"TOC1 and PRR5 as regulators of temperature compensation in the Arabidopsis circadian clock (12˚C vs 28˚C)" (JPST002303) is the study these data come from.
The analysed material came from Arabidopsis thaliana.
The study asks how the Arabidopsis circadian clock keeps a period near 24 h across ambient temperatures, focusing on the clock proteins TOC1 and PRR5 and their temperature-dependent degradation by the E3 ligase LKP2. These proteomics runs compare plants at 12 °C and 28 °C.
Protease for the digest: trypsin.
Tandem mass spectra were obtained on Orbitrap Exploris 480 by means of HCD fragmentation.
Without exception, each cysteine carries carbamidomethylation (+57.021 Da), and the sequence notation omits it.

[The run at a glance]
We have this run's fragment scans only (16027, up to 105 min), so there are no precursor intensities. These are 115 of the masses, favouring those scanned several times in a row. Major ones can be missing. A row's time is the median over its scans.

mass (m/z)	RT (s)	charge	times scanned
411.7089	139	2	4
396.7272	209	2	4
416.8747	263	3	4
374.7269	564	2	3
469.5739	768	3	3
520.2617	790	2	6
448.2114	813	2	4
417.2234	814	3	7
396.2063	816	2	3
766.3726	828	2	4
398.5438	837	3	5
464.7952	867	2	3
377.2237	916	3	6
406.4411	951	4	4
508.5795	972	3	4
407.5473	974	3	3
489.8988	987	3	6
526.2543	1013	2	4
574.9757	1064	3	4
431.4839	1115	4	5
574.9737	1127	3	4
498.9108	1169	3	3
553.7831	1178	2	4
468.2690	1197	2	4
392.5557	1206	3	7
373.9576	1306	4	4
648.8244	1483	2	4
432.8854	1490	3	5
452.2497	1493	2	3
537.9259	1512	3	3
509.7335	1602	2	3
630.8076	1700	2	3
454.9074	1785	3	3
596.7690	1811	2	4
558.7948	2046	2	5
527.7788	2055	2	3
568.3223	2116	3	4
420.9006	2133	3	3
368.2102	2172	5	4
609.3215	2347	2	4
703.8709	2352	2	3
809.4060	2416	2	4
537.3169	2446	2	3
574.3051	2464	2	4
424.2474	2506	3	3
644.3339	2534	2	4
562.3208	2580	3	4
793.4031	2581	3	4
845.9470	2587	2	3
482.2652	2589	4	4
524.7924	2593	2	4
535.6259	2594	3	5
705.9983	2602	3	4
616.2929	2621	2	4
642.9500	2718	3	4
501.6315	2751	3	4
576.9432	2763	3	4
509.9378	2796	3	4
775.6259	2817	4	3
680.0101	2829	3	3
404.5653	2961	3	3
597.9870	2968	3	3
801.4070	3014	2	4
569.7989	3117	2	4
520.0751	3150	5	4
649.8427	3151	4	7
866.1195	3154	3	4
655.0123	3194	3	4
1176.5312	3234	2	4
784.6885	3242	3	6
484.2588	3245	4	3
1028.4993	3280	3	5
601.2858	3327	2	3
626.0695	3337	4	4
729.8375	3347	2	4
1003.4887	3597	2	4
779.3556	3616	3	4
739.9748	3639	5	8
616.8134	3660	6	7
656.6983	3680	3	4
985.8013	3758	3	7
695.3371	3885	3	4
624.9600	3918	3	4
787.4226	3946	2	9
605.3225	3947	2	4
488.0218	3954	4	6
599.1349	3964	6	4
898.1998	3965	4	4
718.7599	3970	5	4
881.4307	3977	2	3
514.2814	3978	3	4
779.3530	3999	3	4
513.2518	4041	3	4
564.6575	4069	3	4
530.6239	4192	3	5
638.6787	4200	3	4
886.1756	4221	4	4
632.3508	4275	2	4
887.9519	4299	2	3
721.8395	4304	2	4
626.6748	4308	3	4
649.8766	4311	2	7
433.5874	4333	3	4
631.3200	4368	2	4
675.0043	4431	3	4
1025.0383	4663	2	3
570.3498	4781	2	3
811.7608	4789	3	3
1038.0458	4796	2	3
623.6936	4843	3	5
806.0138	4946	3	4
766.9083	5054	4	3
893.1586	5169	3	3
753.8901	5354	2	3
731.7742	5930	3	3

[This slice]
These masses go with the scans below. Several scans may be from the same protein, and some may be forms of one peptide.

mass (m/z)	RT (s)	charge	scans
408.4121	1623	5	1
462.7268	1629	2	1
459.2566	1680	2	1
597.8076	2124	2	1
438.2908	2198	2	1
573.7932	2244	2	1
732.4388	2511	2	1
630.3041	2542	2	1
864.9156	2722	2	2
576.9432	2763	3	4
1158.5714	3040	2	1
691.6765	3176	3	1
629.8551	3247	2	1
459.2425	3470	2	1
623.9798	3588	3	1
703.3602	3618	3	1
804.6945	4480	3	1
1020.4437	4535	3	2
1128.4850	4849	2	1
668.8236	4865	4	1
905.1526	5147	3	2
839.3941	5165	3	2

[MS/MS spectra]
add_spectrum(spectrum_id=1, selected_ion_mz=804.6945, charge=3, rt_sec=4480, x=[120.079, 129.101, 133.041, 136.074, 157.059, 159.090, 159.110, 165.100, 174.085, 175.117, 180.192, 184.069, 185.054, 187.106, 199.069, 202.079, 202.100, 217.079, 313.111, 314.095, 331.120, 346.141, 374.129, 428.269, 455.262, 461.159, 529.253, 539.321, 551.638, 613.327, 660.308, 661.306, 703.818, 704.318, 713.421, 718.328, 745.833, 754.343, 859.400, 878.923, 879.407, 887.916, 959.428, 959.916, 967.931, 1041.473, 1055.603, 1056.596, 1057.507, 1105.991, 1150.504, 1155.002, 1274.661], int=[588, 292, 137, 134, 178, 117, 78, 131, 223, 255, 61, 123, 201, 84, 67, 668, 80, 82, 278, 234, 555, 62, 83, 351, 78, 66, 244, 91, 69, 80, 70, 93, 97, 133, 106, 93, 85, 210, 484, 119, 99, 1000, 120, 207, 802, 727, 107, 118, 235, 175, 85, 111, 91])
Peak labels:
175.117	y(1)
428.269	y(3)
1057.507	y(8)
529.253	y(8)++
660.308	y(10)++
703.818	y(11)++
754.343	y(12)++
859.400	y(14)++
887.916	y(15)++
967.931	y(16)++
1041.473	y(17)++
1105.991	y(18)++
202.079	b(2)
331.120	b(3)
745.833	y(12)-NH3++
878.923	y(15)-H2O++
879.407	y(15)-NH3++
959.428	y(16)-NH3++
184.069	b(2)-H2O
185.054	b(2)-NH3
313.111	b(3)-H2O
314.095	b(3)-NH3
461.159	b(4)-NH3
174.085	a(2)
199.069	int SE-H2O
217.079	int SE
120.079	imm(F)
133.041	imm(C(cam))
159.090	imm(W)
704.318	y(11)++ 13C
Candidate peptides: {"NSEFCGPLTSFDWNEAEPRR": "99%"}
Source protein: WD repeat-containing protein LWD1 (LWD1, Q9LPV9)

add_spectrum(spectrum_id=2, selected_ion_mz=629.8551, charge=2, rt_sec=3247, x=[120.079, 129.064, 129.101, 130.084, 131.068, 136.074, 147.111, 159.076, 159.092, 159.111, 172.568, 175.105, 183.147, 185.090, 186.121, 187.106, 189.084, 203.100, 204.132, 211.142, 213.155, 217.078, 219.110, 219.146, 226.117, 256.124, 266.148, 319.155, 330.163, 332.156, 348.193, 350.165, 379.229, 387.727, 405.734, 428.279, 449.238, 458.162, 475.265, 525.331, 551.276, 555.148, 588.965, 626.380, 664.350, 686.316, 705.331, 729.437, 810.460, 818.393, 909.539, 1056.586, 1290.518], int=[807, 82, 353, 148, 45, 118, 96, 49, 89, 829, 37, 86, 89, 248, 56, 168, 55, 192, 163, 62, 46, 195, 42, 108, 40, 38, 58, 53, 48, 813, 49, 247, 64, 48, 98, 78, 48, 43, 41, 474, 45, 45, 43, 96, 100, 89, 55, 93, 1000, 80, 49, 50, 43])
Peak labels:
147.111	y(1)
428.279	y(4)
525.331	y(5)
626.380	y(6)
810.460	y(8)
405.734	y(8)++
1056.586	y(10)
203.100	b(2)
350.165	b(3)
449.238	b(4)
129.101	y(1)-H2O
130.084	y(1)-NH3
185.090	b(2)-H2O
332.156	b(3)-H2O
175.105	a(2)
189.084	int ST
266.148	int PPA
379.229	int PPAL
551.276	int PSTPPA
120.079	imm(F)
Candidate peptides: {"TTFVPSTPPALK": "99%"}
Source protein: Protein transport protein SEC31 homolog B (SEC31B, Q8L611)

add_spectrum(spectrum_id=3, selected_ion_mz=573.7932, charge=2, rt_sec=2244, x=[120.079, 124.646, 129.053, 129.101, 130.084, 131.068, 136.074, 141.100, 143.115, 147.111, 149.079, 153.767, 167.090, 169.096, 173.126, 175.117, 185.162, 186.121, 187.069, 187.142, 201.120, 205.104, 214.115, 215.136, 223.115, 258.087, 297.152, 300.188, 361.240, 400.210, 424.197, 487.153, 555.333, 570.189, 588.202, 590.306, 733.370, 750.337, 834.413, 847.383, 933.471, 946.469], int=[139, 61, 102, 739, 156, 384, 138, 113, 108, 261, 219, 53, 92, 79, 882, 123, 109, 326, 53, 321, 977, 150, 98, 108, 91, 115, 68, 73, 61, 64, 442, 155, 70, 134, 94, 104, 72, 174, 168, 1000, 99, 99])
Peak labels:
147.111	y(1)
361.240	y(3)
590.306	y(5)
750.337	y(6)
847.383	y(7)
424.197	y(7)++
201.120	b(2)
300.188	b(3)
129.101	y(1)-H2O
130.084	y(1)-NH3
173.126	a(2)
187.142	int TL-CO
215.136	int TL
258.087	int PC
487.153	int PCND
588.202	int PCNDT
Candidate peptides: {"SLVPCNDTLK": "99%"}
Source protein: Isoleucine--tRNA ligase, cytoplasmic (At4g10320, F4JLM5)

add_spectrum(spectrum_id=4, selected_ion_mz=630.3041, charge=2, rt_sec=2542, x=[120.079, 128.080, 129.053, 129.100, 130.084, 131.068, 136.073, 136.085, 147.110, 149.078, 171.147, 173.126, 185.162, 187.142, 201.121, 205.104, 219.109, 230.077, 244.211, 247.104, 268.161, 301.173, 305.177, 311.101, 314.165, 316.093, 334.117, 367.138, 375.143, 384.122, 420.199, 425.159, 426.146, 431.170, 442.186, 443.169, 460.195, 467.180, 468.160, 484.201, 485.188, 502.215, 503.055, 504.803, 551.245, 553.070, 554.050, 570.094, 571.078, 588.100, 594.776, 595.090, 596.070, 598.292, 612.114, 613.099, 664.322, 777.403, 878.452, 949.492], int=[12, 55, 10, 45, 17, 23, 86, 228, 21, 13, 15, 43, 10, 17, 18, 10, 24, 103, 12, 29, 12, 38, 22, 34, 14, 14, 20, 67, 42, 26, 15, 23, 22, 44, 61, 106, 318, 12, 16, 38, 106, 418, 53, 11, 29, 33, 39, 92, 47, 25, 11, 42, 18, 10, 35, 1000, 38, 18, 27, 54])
Peak labels:
147.110	y(1)
305.177	y(3)
420.199	y(4)
551.245	y(5)
664.322	y(6)
777.403	y(7)
878.452	y(8)
949.492	y(9)
311.101	b(2)
129.100	y(1)-H2O
130.084	y(1)-NH3
201.121	y(2)-NH3
247.104	b(2)-CH4SO
598.292	parent-CH4SO++
136.073	imm(Y)
Candidate peptides: {"YM[+15.9949]ATIIMDSAK": "90%"}
Source protein: WD repeat-containing protein LWD1 (LWD1, Q9LPV9)

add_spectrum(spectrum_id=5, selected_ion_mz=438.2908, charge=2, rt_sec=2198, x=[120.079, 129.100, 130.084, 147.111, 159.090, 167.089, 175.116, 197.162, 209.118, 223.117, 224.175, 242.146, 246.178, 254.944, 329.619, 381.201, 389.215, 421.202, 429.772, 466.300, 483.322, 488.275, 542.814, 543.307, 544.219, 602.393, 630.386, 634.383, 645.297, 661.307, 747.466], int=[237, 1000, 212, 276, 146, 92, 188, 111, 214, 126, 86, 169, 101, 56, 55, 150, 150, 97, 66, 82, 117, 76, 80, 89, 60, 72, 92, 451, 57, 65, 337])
Peak labels:
147.111	y(1)
246.178	y(2)
634.383	y(6)
747.466	y(7)
483.322	b(5)
630.386	b(6)
129.100	y(1)-H2O
130.084	y(1)-NH3
224.175	b(2)-H2O
466.300	b(5)-NH3
602.393	a(6)
429.772	parent-NH3++
242.146	int LGA
389.215	int GALF
120.079	imm(F)
Candidate peptides: {"KLGALFVK": "99%"}
Source protein: Protein transport protein SEC31 homolog B (SEC31B, Q8L611)

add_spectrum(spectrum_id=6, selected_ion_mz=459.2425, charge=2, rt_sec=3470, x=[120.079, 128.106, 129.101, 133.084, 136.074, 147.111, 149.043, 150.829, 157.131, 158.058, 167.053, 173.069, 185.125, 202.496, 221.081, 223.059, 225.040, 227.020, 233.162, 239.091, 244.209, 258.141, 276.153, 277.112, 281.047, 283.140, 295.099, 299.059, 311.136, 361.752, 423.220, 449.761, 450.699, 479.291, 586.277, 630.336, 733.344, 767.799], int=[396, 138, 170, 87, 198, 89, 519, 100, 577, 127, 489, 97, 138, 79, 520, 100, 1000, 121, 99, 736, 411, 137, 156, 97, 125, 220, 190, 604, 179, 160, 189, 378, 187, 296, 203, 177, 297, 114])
Peak labels:
147.111	y(1)
276.153	y(2)
423.220	y(3)
586.277	y(4)
733.344	y(5)
185.125	b(2)
129.101	y(1)-H2O
258.141	y(2)-H2O
157.131	a(2)
120.079	imm(F)
136.074	imm(Y)
Candidate peptides: {"ALFYFEK": "99%"}
Source protein: Tetratricopeptide repeat (TPR)-like superfamily protein (AN1_LOCUS497, A0A654E862)

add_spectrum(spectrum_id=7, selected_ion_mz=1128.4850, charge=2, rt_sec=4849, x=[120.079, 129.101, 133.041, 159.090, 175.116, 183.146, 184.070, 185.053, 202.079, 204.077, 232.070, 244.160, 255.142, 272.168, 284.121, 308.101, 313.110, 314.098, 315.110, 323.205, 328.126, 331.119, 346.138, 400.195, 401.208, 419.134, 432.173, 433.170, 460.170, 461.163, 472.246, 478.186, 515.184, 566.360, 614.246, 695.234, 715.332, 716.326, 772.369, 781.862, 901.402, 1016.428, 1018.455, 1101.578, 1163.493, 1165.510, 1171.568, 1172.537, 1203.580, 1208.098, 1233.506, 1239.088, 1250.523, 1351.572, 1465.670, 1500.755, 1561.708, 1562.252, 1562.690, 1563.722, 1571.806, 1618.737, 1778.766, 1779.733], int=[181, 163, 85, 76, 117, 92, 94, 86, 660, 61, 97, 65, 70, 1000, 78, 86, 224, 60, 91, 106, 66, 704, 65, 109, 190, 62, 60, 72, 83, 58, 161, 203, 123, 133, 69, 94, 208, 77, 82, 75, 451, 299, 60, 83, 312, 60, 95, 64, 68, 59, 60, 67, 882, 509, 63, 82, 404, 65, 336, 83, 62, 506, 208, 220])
Relative to scan 1, the neutral mass is about 156.11 Da lighter. The peaks in common include scan 1's b(2), b(3) and y(1). Shifted by that mass: that scan's y(3) to 272.168 (y(2) here), y(8) to 901.402 (y(7) here).
Peak labels:
175.116	y(1)
272.168	y(2)
401.208	y(3)
472.246	y(4)
715.332	y(6)
901.402	y(7)
1016.428	y(8)
1163.493	y(9)
1250.523	y(10)
1351.572	y(11)
1561.708	y(13)
1618.737	y(14)
1778.766	y(15)
202.079	b(2)
331.119	b(3)
478.186	b(4)
695.234	b(6)
255.142	y(2)-NH3
1233.506	y(10)-NH3
184.070	b(2)-H2O
185.053	b(2)-NH3
313.110	b(3)-H2O
461.163	b(4)-NH3
308.101	int FC
315.110	int CGP
120.079	imm(F)
133.041	imm(C(cam))
159.090	imm(W)
Candidate peptides: {"NSEFCGPLTSFDWNEAEPR": "99%"}
Source protein: WD repeat-containing protein LWD1 (LWD1, Q9LPV9)

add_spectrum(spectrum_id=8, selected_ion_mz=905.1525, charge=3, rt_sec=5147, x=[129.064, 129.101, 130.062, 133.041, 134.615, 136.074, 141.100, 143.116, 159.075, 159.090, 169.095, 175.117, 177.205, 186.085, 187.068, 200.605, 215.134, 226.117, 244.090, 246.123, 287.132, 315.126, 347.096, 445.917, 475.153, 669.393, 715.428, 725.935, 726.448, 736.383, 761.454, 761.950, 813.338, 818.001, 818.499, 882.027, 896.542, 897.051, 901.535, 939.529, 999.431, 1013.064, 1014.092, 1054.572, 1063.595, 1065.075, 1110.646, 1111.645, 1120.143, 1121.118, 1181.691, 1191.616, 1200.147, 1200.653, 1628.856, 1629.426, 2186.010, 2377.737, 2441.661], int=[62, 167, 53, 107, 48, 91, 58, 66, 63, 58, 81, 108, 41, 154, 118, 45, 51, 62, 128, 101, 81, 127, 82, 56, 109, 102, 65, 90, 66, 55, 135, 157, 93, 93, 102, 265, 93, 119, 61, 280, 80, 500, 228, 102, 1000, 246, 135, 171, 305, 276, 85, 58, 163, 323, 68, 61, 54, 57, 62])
Peak labels:
175.117	y(1)
715.428	y(6)
1110.646	y(10)
1181.691	y(11)
669.393	y(12)++
725.935	y(13)++
761.454	y(14)++
818.001	y(15)++
882.027	y(16)++
939.529	y(17)++
1013.064	y(18)++
1063.595	y(19)++
1120.143	y(20)++
1200.147	y(21)++
129.064	b(2)
186.085	b(3)
315.126	b(4)
475.153	b(5)
287.132	a(4)
141.100	int AP-CO
159.075	int GE-CO
169.095	int AP
187.068	int GE
215.134	int LT
244.090	int DQ
347.096	int GEC
133.041	imm(C(cam))
761.950	y(14)++ 13C
818.499	y(15)++ 13C
1111.645	y(10) 13C
1200.653	y(21)++ 13C
Candidate peptides: {"AGGECLTFDQLALRAPLGQNTVLLR": "99%"}
Source protein: Large ribosomal subunit protein eL18y (RPL18B, P42791) (or a close relative)

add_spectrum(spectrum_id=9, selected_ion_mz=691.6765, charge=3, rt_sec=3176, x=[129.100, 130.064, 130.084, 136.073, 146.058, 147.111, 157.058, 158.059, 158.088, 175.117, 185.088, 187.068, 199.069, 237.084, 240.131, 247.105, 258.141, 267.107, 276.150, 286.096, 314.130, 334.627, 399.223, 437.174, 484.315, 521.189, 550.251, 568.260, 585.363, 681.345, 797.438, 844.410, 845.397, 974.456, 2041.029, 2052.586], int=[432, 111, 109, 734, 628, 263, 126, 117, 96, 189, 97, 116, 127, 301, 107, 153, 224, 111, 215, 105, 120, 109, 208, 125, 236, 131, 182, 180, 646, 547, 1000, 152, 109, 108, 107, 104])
Peak labels:
175.117	y(1)
484.315	y(4)
585.363	y(5)
797.438	y(7)
399.223	y(7)++
267.107	b(2)
568.260	b(5)
681.345	b(6)
844.410	b(7)
158.088	y(1)-NH3
437.174	b(4)-H2O
550.251	b(5)-H2O
314.130	int SEP
136.073	imm(Y)
Candidate peptides: {"EHSTIIYESSEPDTPLVR": "90%"}
Source protein: WD repeat-containing protein LWD1 (LWD1, Q9LPV9)

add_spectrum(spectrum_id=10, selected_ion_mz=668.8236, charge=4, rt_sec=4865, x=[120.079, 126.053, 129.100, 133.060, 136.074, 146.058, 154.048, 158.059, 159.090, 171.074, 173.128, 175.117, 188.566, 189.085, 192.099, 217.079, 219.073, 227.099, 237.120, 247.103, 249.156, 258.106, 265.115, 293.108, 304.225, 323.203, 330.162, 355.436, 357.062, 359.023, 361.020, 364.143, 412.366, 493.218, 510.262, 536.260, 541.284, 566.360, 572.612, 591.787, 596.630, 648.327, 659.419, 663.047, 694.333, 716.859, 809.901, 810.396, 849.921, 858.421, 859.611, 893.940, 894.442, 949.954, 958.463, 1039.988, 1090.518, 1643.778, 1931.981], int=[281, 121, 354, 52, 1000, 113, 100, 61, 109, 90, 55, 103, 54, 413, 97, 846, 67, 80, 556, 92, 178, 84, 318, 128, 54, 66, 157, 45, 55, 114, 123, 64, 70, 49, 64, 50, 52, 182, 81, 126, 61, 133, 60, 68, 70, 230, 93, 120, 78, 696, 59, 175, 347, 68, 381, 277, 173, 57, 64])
Peak labels:
175.117	y(1)
510.262	y(8)++
591.787	y(9)++
648.327	y(10)++
716.859	y(11)++
809.901	y(12)++
858.421	y(13)++
572.612	y(13)+++
893.940	y(14)++
958.463	y(15)++
1039.988	y(16)++
1090.518	y(17)++
217.079	b(2)
330.162	b(3)
493.218	b(4)
849.921	y(13)-NH3++
949.954	y(15)-NH3++
189.085	a(2)
237.120	int YT-CO
247.103	int YT-H2O
265.115	int YT
293.108	int YE
364.143	int YEA
136.074	imm(Y)
159.090	imm(W)
810.396	y(12)++ 13C
894.442	y(14)++ 13C
Candidate peptides: {"SEIYTYEAPWHIYAMNWSVRR": "99%"}
Source protein: WD repeat-containing protein LWD1 (LWD1, Q9LPV9)

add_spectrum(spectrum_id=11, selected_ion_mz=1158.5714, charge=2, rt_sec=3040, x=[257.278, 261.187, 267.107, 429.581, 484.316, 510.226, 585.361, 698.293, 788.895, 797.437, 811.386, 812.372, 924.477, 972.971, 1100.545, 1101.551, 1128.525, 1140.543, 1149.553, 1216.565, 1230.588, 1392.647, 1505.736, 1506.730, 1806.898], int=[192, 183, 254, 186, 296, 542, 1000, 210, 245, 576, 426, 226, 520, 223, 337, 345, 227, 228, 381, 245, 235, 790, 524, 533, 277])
Against scan 9, this peptide measures about 243.12 Da heavier. Recurring here: scan 9's y(4), y(5) and y(7). Moved by the same mass: scan 9's b(2) to 510.226 (b(4) here), b(5) to 811.386 (b(7) here), b(6) to 924.477 (b(8) here).
Peak labels:
484.316	y(4)
585.361	y(5)
797.437	y(7)
1100.545	y(10)
1392.647	y(12)
1505.736	y(13)
1806.898	y(16)
510.226	b(4)
698.293	b(6)
811.386	b(7)
924.477	b(8)
1216.565	b(10)
1149.553	parent-H2O++
267.107	int EH
1101.551	y(10) 13C
1506.730	y(13) 13C
Candidate peptides: {"DKEHSTIIYESSEPDTPLVR": "90%"}
Source protein: WD repeat-containing protein LWD1 (LWD1, Q9LPV9)

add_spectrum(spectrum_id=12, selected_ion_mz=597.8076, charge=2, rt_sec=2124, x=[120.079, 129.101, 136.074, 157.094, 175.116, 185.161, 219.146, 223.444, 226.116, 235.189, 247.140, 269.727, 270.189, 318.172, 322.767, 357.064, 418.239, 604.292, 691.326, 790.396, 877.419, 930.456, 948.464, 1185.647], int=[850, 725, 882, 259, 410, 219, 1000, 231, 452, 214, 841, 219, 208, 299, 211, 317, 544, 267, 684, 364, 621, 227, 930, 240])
Peak labels:
175.116	y(1)
418.239	y(4)
604.292	y(6)
691.326	y(7)
790.396	y(8)
877.419	y(9)
948.464	y(10)
247.140	b(2)
318.172	b(3)
930.456	y(10)-H2O
219.146	a(2)
120.079	imm(F)
Candidate peptides: {"VFASVSADGSVR": "90%"}
Source protein: WD repeat-containing protein LWD1 (LWD1, Q9LPV9) (or a close relative)

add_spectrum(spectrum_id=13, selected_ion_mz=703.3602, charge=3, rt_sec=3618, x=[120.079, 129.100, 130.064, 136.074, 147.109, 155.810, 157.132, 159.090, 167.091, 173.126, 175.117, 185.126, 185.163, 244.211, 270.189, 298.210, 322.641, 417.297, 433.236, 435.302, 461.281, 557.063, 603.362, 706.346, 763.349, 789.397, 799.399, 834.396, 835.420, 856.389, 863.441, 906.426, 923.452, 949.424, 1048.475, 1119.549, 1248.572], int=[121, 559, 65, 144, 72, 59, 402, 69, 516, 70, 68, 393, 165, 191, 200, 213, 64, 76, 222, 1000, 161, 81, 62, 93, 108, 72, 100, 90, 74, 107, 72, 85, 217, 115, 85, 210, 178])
Peak labels:
147.109	y(1)
433.236	y(4)
706.346	y(6)
834.396	y(7)
949.424	y(8)
1248.572	y(11)
856.389	y(15)++
185.126	b(2)
298.210	b(3)
129.100	y(1)-H2O
157.132	a(2)
136.074	imm(Y)
Candidate peptides: {"ALIVGDYKEAVDQCITANK": "90%"}
Source protein: Protein transport protein SEC31 homolog B (SEC31B, Q8L611)

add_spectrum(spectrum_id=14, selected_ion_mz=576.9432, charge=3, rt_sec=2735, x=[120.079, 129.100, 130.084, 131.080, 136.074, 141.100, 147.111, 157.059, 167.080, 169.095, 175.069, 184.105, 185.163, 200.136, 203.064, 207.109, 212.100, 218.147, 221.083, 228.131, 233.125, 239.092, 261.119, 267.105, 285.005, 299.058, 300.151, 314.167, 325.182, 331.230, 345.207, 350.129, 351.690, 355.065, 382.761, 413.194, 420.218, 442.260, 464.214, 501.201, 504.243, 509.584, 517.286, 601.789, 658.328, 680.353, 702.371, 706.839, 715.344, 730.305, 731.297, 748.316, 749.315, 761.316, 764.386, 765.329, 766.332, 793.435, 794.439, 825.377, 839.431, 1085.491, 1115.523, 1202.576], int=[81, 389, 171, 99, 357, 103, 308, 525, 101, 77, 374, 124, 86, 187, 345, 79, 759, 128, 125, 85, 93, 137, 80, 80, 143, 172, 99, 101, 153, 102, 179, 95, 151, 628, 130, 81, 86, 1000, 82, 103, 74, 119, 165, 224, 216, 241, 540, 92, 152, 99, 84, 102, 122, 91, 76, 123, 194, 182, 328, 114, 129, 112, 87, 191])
Peak labels:
147.111	y(1)
345.207	y(3)
442.260	y(4)
702.371	y(6)
351.690	y(6)++
839.431	y(7)
420.218	y(7)++
1202.576	y(10)
601.789	y(10)++
658.328	y(11)++
715.344	y(12)++
509.584	y(13)+++
203.064	b(2)
129.100	y(1)-H2O
130.084	y(1)-NH3
706.839	y(12)-NH3++
175.069	a(2)
325.182	int PNL
501.201	int SFEH
120.079	imm(F)
136.074	imm(Y)
Candidate peptides: {"SDPNLSFEHPYPPTK": "99%"}
Source protein: WD repeat-containing protein LWD1 (LWD1, Q9LPV9)
Probable co-eluting peptide: EKYETNPALYGELAK (3+), giving y(2) 218.147, y(3) 331.230, y(6) 680.353, b(6) 765.329, y(7) 793.435

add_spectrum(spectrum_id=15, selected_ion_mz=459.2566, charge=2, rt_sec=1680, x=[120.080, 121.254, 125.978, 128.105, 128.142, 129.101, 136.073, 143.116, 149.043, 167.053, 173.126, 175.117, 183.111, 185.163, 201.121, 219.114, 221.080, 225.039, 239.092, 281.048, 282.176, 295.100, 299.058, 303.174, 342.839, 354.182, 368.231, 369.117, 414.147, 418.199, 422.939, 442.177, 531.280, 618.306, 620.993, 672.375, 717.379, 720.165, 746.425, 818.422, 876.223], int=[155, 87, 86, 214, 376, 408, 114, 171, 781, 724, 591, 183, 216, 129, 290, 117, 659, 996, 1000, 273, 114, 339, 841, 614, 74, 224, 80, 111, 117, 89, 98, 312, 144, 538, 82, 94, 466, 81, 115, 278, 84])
Peak labels:
175.117	y(1)
303.174	y(2)
418.199	y(3)
531.280	y(4)
618.306	y(5)
717.379	y(6)
818.422	y(7)
201.121	b(2)
183.111	b(2)-H2O
282.176	b(3)-H2O
173.126	a(2)
Candidate peptides: {"VTVSLDQR": "99%"}
Source protein: SWI/SNF complex component SNF12 homolog (At5g14170, Q9FMT4)

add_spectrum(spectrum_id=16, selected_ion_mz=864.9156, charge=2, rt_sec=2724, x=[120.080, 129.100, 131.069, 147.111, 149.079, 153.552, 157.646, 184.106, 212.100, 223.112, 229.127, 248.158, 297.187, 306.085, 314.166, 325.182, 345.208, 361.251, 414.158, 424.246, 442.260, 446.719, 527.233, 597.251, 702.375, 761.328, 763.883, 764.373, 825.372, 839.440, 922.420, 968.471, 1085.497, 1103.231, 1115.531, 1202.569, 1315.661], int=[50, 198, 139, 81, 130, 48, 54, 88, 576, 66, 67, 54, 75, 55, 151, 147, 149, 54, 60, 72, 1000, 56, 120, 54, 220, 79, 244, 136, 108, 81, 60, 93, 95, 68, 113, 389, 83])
The same neutral mass as scan 14, in a different charge state and at about the same time. Recurring here: scan 14's y(1), y(3), y(4), y(6), y(7) and y(10).
Peak labels:
147.111	y(1)
248.158	y(2)
345.208	y(3)
442.260	y(4)
702.375	y(6)
839.440	y(7)
968.471	y(8)
1115.531	y(9)
1202.569	y(10)
1315.661	y(11)
763.883	y(13)++
414.158	b(4)
527.233	b(5)
761.328	b(7)
129.100	y(1)-H2O
424.246	y(4)-H2O
597.251	b(6)-NH3
184.106	int PN-CO
212.100	int PN
325.182	int PNL
120.080	imm(F)
Candidate peptides: {"SDPNLSFEHPYPPTK": "99%"}
Source protein: WD repeat-containing protein LWD1 (LWD1, Q9LPV9)

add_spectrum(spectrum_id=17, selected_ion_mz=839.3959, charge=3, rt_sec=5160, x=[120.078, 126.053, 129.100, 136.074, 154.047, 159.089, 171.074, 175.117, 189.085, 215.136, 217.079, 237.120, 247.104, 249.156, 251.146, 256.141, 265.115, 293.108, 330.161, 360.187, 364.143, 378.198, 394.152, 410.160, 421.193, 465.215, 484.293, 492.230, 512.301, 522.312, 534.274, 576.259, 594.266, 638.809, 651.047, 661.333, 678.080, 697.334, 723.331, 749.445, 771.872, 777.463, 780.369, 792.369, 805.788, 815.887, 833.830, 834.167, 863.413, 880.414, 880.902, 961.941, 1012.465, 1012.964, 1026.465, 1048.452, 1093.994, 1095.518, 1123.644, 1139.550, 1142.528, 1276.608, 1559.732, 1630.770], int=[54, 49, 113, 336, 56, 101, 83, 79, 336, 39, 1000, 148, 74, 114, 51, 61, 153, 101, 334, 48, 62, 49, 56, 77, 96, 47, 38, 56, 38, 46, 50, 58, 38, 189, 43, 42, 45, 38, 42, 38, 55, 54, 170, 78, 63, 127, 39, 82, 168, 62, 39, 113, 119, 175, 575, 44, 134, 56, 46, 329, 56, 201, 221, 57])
Compared with scan 10, this peptide measures about 156.10 Da lighter. Shared peaks include that scan's b(2), b(3) and y(1). Shifted by that mass, divided by the ion's charge: scan 10's y(11)++ to 638.809 (y(10)++ here), y(13)++ to 780.369 (y(12)++ here), y(14)++ to 815.887 (y(13)++ here), y(15)++ to 880.414 (y(14)++ here), y(16)++ to 961.941 (y(15)++ here).
Peak labels:
175.117	y(1)
661.333	y(5)
792.369	y(6)
863.413	y(7)
1026.465	y(8)
1139.550	y(9)
1276.608	y(10)
638.809	y(10)++
1559.732	y(12)
780.369	y(12)++
1630.770	y(13)
815.887	y(13)++
880.414	y(14)++
961.941	y(15)++
1012.465	y(16)++
1093.994	y(17)++
217.079	b(2)
330.161	b(3)
594.266	b(5)
723.331	y(11)-NH3++
576.259	b(5)-H2O
189.085	a(2)
237.120	int YT-CO
247.104	int YT-H2O
251.146	int HI
265.115	int YT
293.108	int YE
360.187	int IYT-H2O
364.143	int YEA
378.198	int IYT
421.193	int PWH
492.230	int APWH
534.274	int PWHI
697.334	int PWHIY
136.074	imm(Y)
159.089	imm(W)
1012.964	y(16)++ 13C
Candidate peptides: {"SEIYTYEAPWHIYAMNWSVR": "99%"}
Source protein: WD repeat-containing protein LWD1 (LWD1, Q9LPV9)

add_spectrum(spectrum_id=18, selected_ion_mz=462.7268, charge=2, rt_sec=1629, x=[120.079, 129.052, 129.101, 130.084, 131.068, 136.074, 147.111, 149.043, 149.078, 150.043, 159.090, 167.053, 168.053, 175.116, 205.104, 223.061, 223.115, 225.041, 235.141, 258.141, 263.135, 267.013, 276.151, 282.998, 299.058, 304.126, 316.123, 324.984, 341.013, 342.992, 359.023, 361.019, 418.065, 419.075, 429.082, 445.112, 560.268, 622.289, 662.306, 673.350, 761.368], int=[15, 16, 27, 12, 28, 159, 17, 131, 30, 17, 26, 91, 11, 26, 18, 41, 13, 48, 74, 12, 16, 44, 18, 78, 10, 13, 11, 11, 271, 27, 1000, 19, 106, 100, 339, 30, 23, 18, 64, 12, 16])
Peak labels:
147.111	y(1)
276.151	y(2)
662.306	y(5)
761.368	y(6)
263.135	b(2)
129.101	y(1)-H2O
130.084	y(1)-NH3
258.141	y(2)-H2O
235.141	a(2)
136.074	imm(Y)
159.090	imm(W)
Candidate peptides: {"YVAEWEK": "90%"}
Source protein: Isoleucine--tRNA ligase, cytoplasmic (At4g10320, F4JLM5)

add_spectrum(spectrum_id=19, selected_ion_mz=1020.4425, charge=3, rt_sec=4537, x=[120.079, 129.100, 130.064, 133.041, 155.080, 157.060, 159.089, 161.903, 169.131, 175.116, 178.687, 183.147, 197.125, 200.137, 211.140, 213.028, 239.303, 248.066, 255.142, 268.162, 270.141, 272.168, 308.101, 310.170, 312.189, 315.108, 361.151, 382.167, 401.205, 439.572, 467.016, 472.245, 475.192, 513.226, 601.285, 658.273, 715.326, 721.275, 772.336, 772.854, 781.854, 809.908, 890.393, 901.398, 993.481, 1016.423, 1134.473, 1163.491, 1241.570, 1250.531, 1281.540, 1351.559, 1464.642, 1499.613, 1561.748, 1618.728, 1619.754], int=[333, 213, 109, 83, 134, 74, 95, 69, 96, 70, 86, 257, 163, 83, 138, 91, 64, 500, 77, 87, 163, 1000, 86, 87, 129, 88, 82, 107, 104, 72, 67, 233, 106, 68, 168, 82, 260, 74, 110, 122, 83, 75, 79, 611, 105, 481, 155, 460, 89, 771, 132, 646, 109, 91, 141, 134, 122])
Against scan 7, the neutral mass is about 803.35 Da heavier. Shared peaks include that scan's y(4), y(6), y(7), y(8), y(9), y(10), y(11) and y(14). Shifted by that mass: that scan's b(3) to 1134.473 (b(10) here), b(4) to 1281.540 (b(11) here).
Peak labels:
175.116	y(1)
272.168	y(2)
401.205	y(3)
472.245	y(4)
601.285	y(5)
715.326	y(6)
901.398	y(7)
1016.423	y(8)
1163.491	y(9)
1250.531	y(10)
1351.559	y(11)
1464.642	y(12)
1618.728	y(14)
248.066	b(2)
361.151	b(3)
475.192	b(4)
1134.473	b(10)
1281.540	b(11)
721.275	b(12)++
255.142	y(2)-NH3
772.854	y(13)-NH3++
155.080	int GP
183.147	int PL-CO
211.140	int PL
268.162	int GPL
308.101	int FC
312.189	int PLT
315.108	int CGP
120.079	imm(F)
133.041	imm(C(cam))
159.089	imm(W)
Candidate peptides: {"SCLNSNKNSEFCGPLTSFDWNEAEPR": "99%"}
Source protein: WD repeat-containing protein LWD1 (LWD1, Q9LPV9)

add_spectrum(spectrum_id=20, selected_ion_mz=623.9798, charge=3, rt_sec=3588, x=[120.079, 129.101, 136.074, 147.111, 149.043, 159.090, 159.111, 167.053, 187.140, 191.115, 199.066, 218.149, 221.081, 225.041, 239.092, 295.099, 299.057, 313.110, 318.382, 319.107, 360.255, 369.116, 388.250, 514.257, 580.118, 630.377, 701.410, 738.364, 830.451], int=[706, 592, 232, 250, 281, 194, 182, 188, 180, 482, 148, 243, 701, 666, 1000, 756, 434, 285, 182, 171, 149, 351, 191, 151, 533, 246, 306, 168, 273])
Peak labels:
147.111	y(1)
218.149	y(2)
159.111	y(3)++
388.250	y(4)
630.377	y(6)
701.410	y(7)
830.451	y(8)
129.101	y(1)-H2O
191.115	a(2)
120.079	imm(F)
Candidate peptides: {"AFEKFDNTSEALEAVAK": "90%"}
Source protein: Probable nucleolar protein 5-2 (NOP5-2, Q9MAB3)

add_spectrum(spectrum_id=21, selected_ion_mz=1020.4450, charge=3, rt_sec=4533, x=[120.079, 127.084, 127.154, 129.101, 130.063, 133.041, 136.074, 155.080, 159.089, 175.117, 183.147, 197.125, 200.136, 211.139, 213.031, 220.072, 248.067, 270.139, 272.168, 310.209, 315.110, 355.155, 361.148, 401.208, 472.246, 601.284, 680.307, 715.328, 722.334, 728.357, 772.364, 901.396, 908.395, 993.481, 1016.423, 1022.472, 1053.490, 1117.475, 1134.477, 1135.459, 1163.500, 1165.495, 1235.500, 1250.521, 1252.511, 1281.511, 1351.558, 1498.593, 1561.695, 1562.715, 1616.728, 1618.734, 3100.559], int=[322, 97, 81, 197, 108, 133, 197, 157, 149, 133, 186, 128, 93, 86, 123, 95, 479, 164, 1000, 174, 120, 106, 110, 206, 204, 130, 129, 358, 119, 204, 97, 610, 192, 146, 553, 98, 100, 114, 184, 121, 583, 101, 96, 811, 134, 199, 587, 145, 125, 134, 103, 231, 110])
Same precursor as scan 19 and at about the same time. Recurring here: scan 19's y(5), y(6), y(7), y(8), y(9), y(10), y(11) and y(14).
Peak labels:
175.117	y(1)
272.168	y(2)
401.208	y(3)
472.246	y(4)
601.284	y(5)
715.328	y(6)
901.396	y(7)
1016.423	y(8)
1163.500	y(9)
1250.521	y(10)
1351.558	y(11)
1561.695	y(13)
1618.734	y(14)
248.067	b(2)
361.148	b(3)
1134.477	b(10)
1498.593	b(13)
772.364	y(13)-H2O++
220.072	a(2)
127.084	int GP-CO
155.080	int GP
183.147	int PL-CO
211.139	int PL
315.110	int CGP
120.079	imm(F)
133.041	imm(C(cam))
159.089	imm(W)
Candidate peptides: {"SCLNSNKNSEFCGPLTSFDWNEAEPR": "99%"}
Source protein: WD repeat-containing protein LWD1 (LWD1, Q9LPV9)

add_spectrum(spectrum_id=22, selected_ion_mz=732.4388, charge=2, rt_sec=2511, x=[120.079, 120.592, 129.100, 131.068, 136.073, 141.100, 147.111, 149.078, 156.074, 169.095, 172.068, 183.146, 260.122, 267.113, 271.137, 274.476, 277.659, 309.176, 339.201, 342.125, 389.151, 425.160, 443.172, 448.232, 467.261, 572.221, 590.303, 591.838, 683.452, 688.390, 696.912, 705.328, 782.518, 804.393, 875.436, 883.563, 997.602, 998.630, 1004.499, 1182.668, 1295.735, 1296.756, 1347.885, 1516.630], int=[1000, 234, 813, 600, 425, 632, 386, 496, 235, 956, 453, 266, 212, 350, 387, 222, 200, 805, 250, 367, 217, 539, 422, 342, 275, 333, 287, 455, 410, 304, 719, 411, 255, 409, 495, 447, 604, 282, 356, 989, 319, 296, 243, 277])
Peak labels:
147.111	y(1)
683.452	y(6)
782.518	y(7)
883.563	y(8)
997.602	y(9)
1182.668	y(11)
591.838	y(11)++
696.912	y(13)++
169.095	b(2)
339.201	b(4)
467.261	b(5)
129.100	y(1)-H2O
688.390	y(13)-NH3++
141.100	a(2)
Candidate peptides: {"APLGQNTVLLRGPK": "99%"}
Source protein: Large ribosomal subunit protein eL18y (RPL18B, P42791) (or a close relative)

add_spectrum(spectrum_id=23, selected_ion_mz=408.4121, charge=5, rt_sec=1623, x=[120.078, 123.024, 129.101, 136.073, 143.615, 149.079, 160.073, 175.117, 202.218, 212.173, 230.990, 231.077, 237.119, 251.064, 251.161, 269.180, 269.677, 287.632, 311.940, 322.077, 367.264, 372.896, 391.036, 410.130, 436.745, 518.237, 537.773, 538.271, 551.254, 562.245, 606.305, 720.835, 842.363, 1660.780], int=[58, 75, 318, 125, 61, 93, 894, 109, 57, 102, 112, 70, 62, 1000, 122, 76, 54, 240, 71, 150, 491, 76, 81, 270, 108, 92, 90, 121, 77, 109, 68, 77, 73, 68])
Peak labels:
175.117	y(1)
251.161	y(4)++
436.745	y(7)++
537.773	y(9)++
606.305	y(10)++
720.835	y(12)++
Candidate peptides: {"LIKDQNDHSDLEEGIRR": "90%"}
Source protein: 2-oxoglutarate dehydrogenase, mitochondrial (At3g55410, F4IWV2)

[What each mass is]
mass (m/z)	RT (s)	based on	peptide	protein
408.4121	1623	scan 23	LIKDQNDHSDLEEGIRR	2-oxoglutarate dehydrogenase, mitochondrial (F4IWV2)
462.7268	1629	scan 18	YVAEWEK	At4g10320
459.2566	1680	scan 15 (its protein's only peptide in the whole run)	VTVSLDQR	At5g14170 (rests on one peptide)
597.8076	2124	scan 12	VFASVSADGSVR	LWD1 (or a close relative)
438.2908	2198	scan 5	KLGALFVK	SEC31B
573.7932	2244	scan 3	SLVPCNDTLK	At4g10320
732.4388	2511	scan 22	APLGQNTVLLRGPK	RPL18B (or a close relative)
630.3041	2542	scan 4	YM[+15.9949]ATIIMDSAK	LWD1
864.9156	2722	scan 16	SDPNLSFEHPYPPTK	LWD1
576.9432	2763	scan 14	SDPNLSFEHPYPPTK	LWD1
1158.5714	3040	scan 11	DKEHSTIIYESSEPDTPLVR	LWD1
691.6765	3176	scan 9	EHSTIIYESSEPDTPLVR	LWD1
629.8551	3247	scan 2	TTFVPSTPPALK	SEC31B
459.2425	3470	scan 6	ALFYFEK	Tetratricopeptide repeat (TPR)-like superfamily protein (A0A654E862)
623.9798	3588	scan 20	AFEKFDNTSEALEAVAK	NOP5-2
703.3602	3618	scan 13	ALIVGDYKEAVDQCITANK	SEC31B
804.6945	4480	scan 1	NSEFCGPLTSFDWNEAEPRR	LWD1
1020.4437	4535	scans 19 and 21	SCLNSNKNSEFCGPLTSFDWNEAEPR	LWD1
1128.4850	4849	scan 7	NSEFCGPLTSFDWNEAEPR	LWD1
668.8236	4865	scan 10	SEIYTYEAPWHIYAMNWSVRR	LWD1
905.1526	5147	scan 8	AGGECLTFDQLALRAPLGQNTVLLR	RPL18B (or a close relative)
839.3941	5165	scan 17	SEIYTYEAPWHIYAMNWSVR	LWD1

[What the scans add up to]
- Scans 1, 4, 7, 9, 10, 11, 12, 14, 16, 17, 19 and 21: 10 peptides of WD repeat-containing protein LWD1 (LWD1, Q9LPV9). These scans cover residues 19-39, 72-86, 124-150, 191-202, 208-227 and 237-247 of its 346 residues. 1 of the peptides could also come from a close relative.
- Scans 2, 5 and 13: 3 peptides of Protein transport protein SEC31 homolog B (SEC31B, Q8L611). These scans cover residues 571-589, 875-886 and 1034-1041 of its 1104 residues.
- Scans 3 and 18: 2 peptides of Isoleucine--tRNA ligase, cytoplasmic (At4g10320, F4JLM5). These scans cover residues 128-134 and 904-913 of its 1190 residues.
- Scans 8 and 22: 2 peptides of Large ribosomal subunit protein eL18y (RPL18B, P42791). These scans cover residues 115-142 of its 187 residues. Each could also come from a close relative.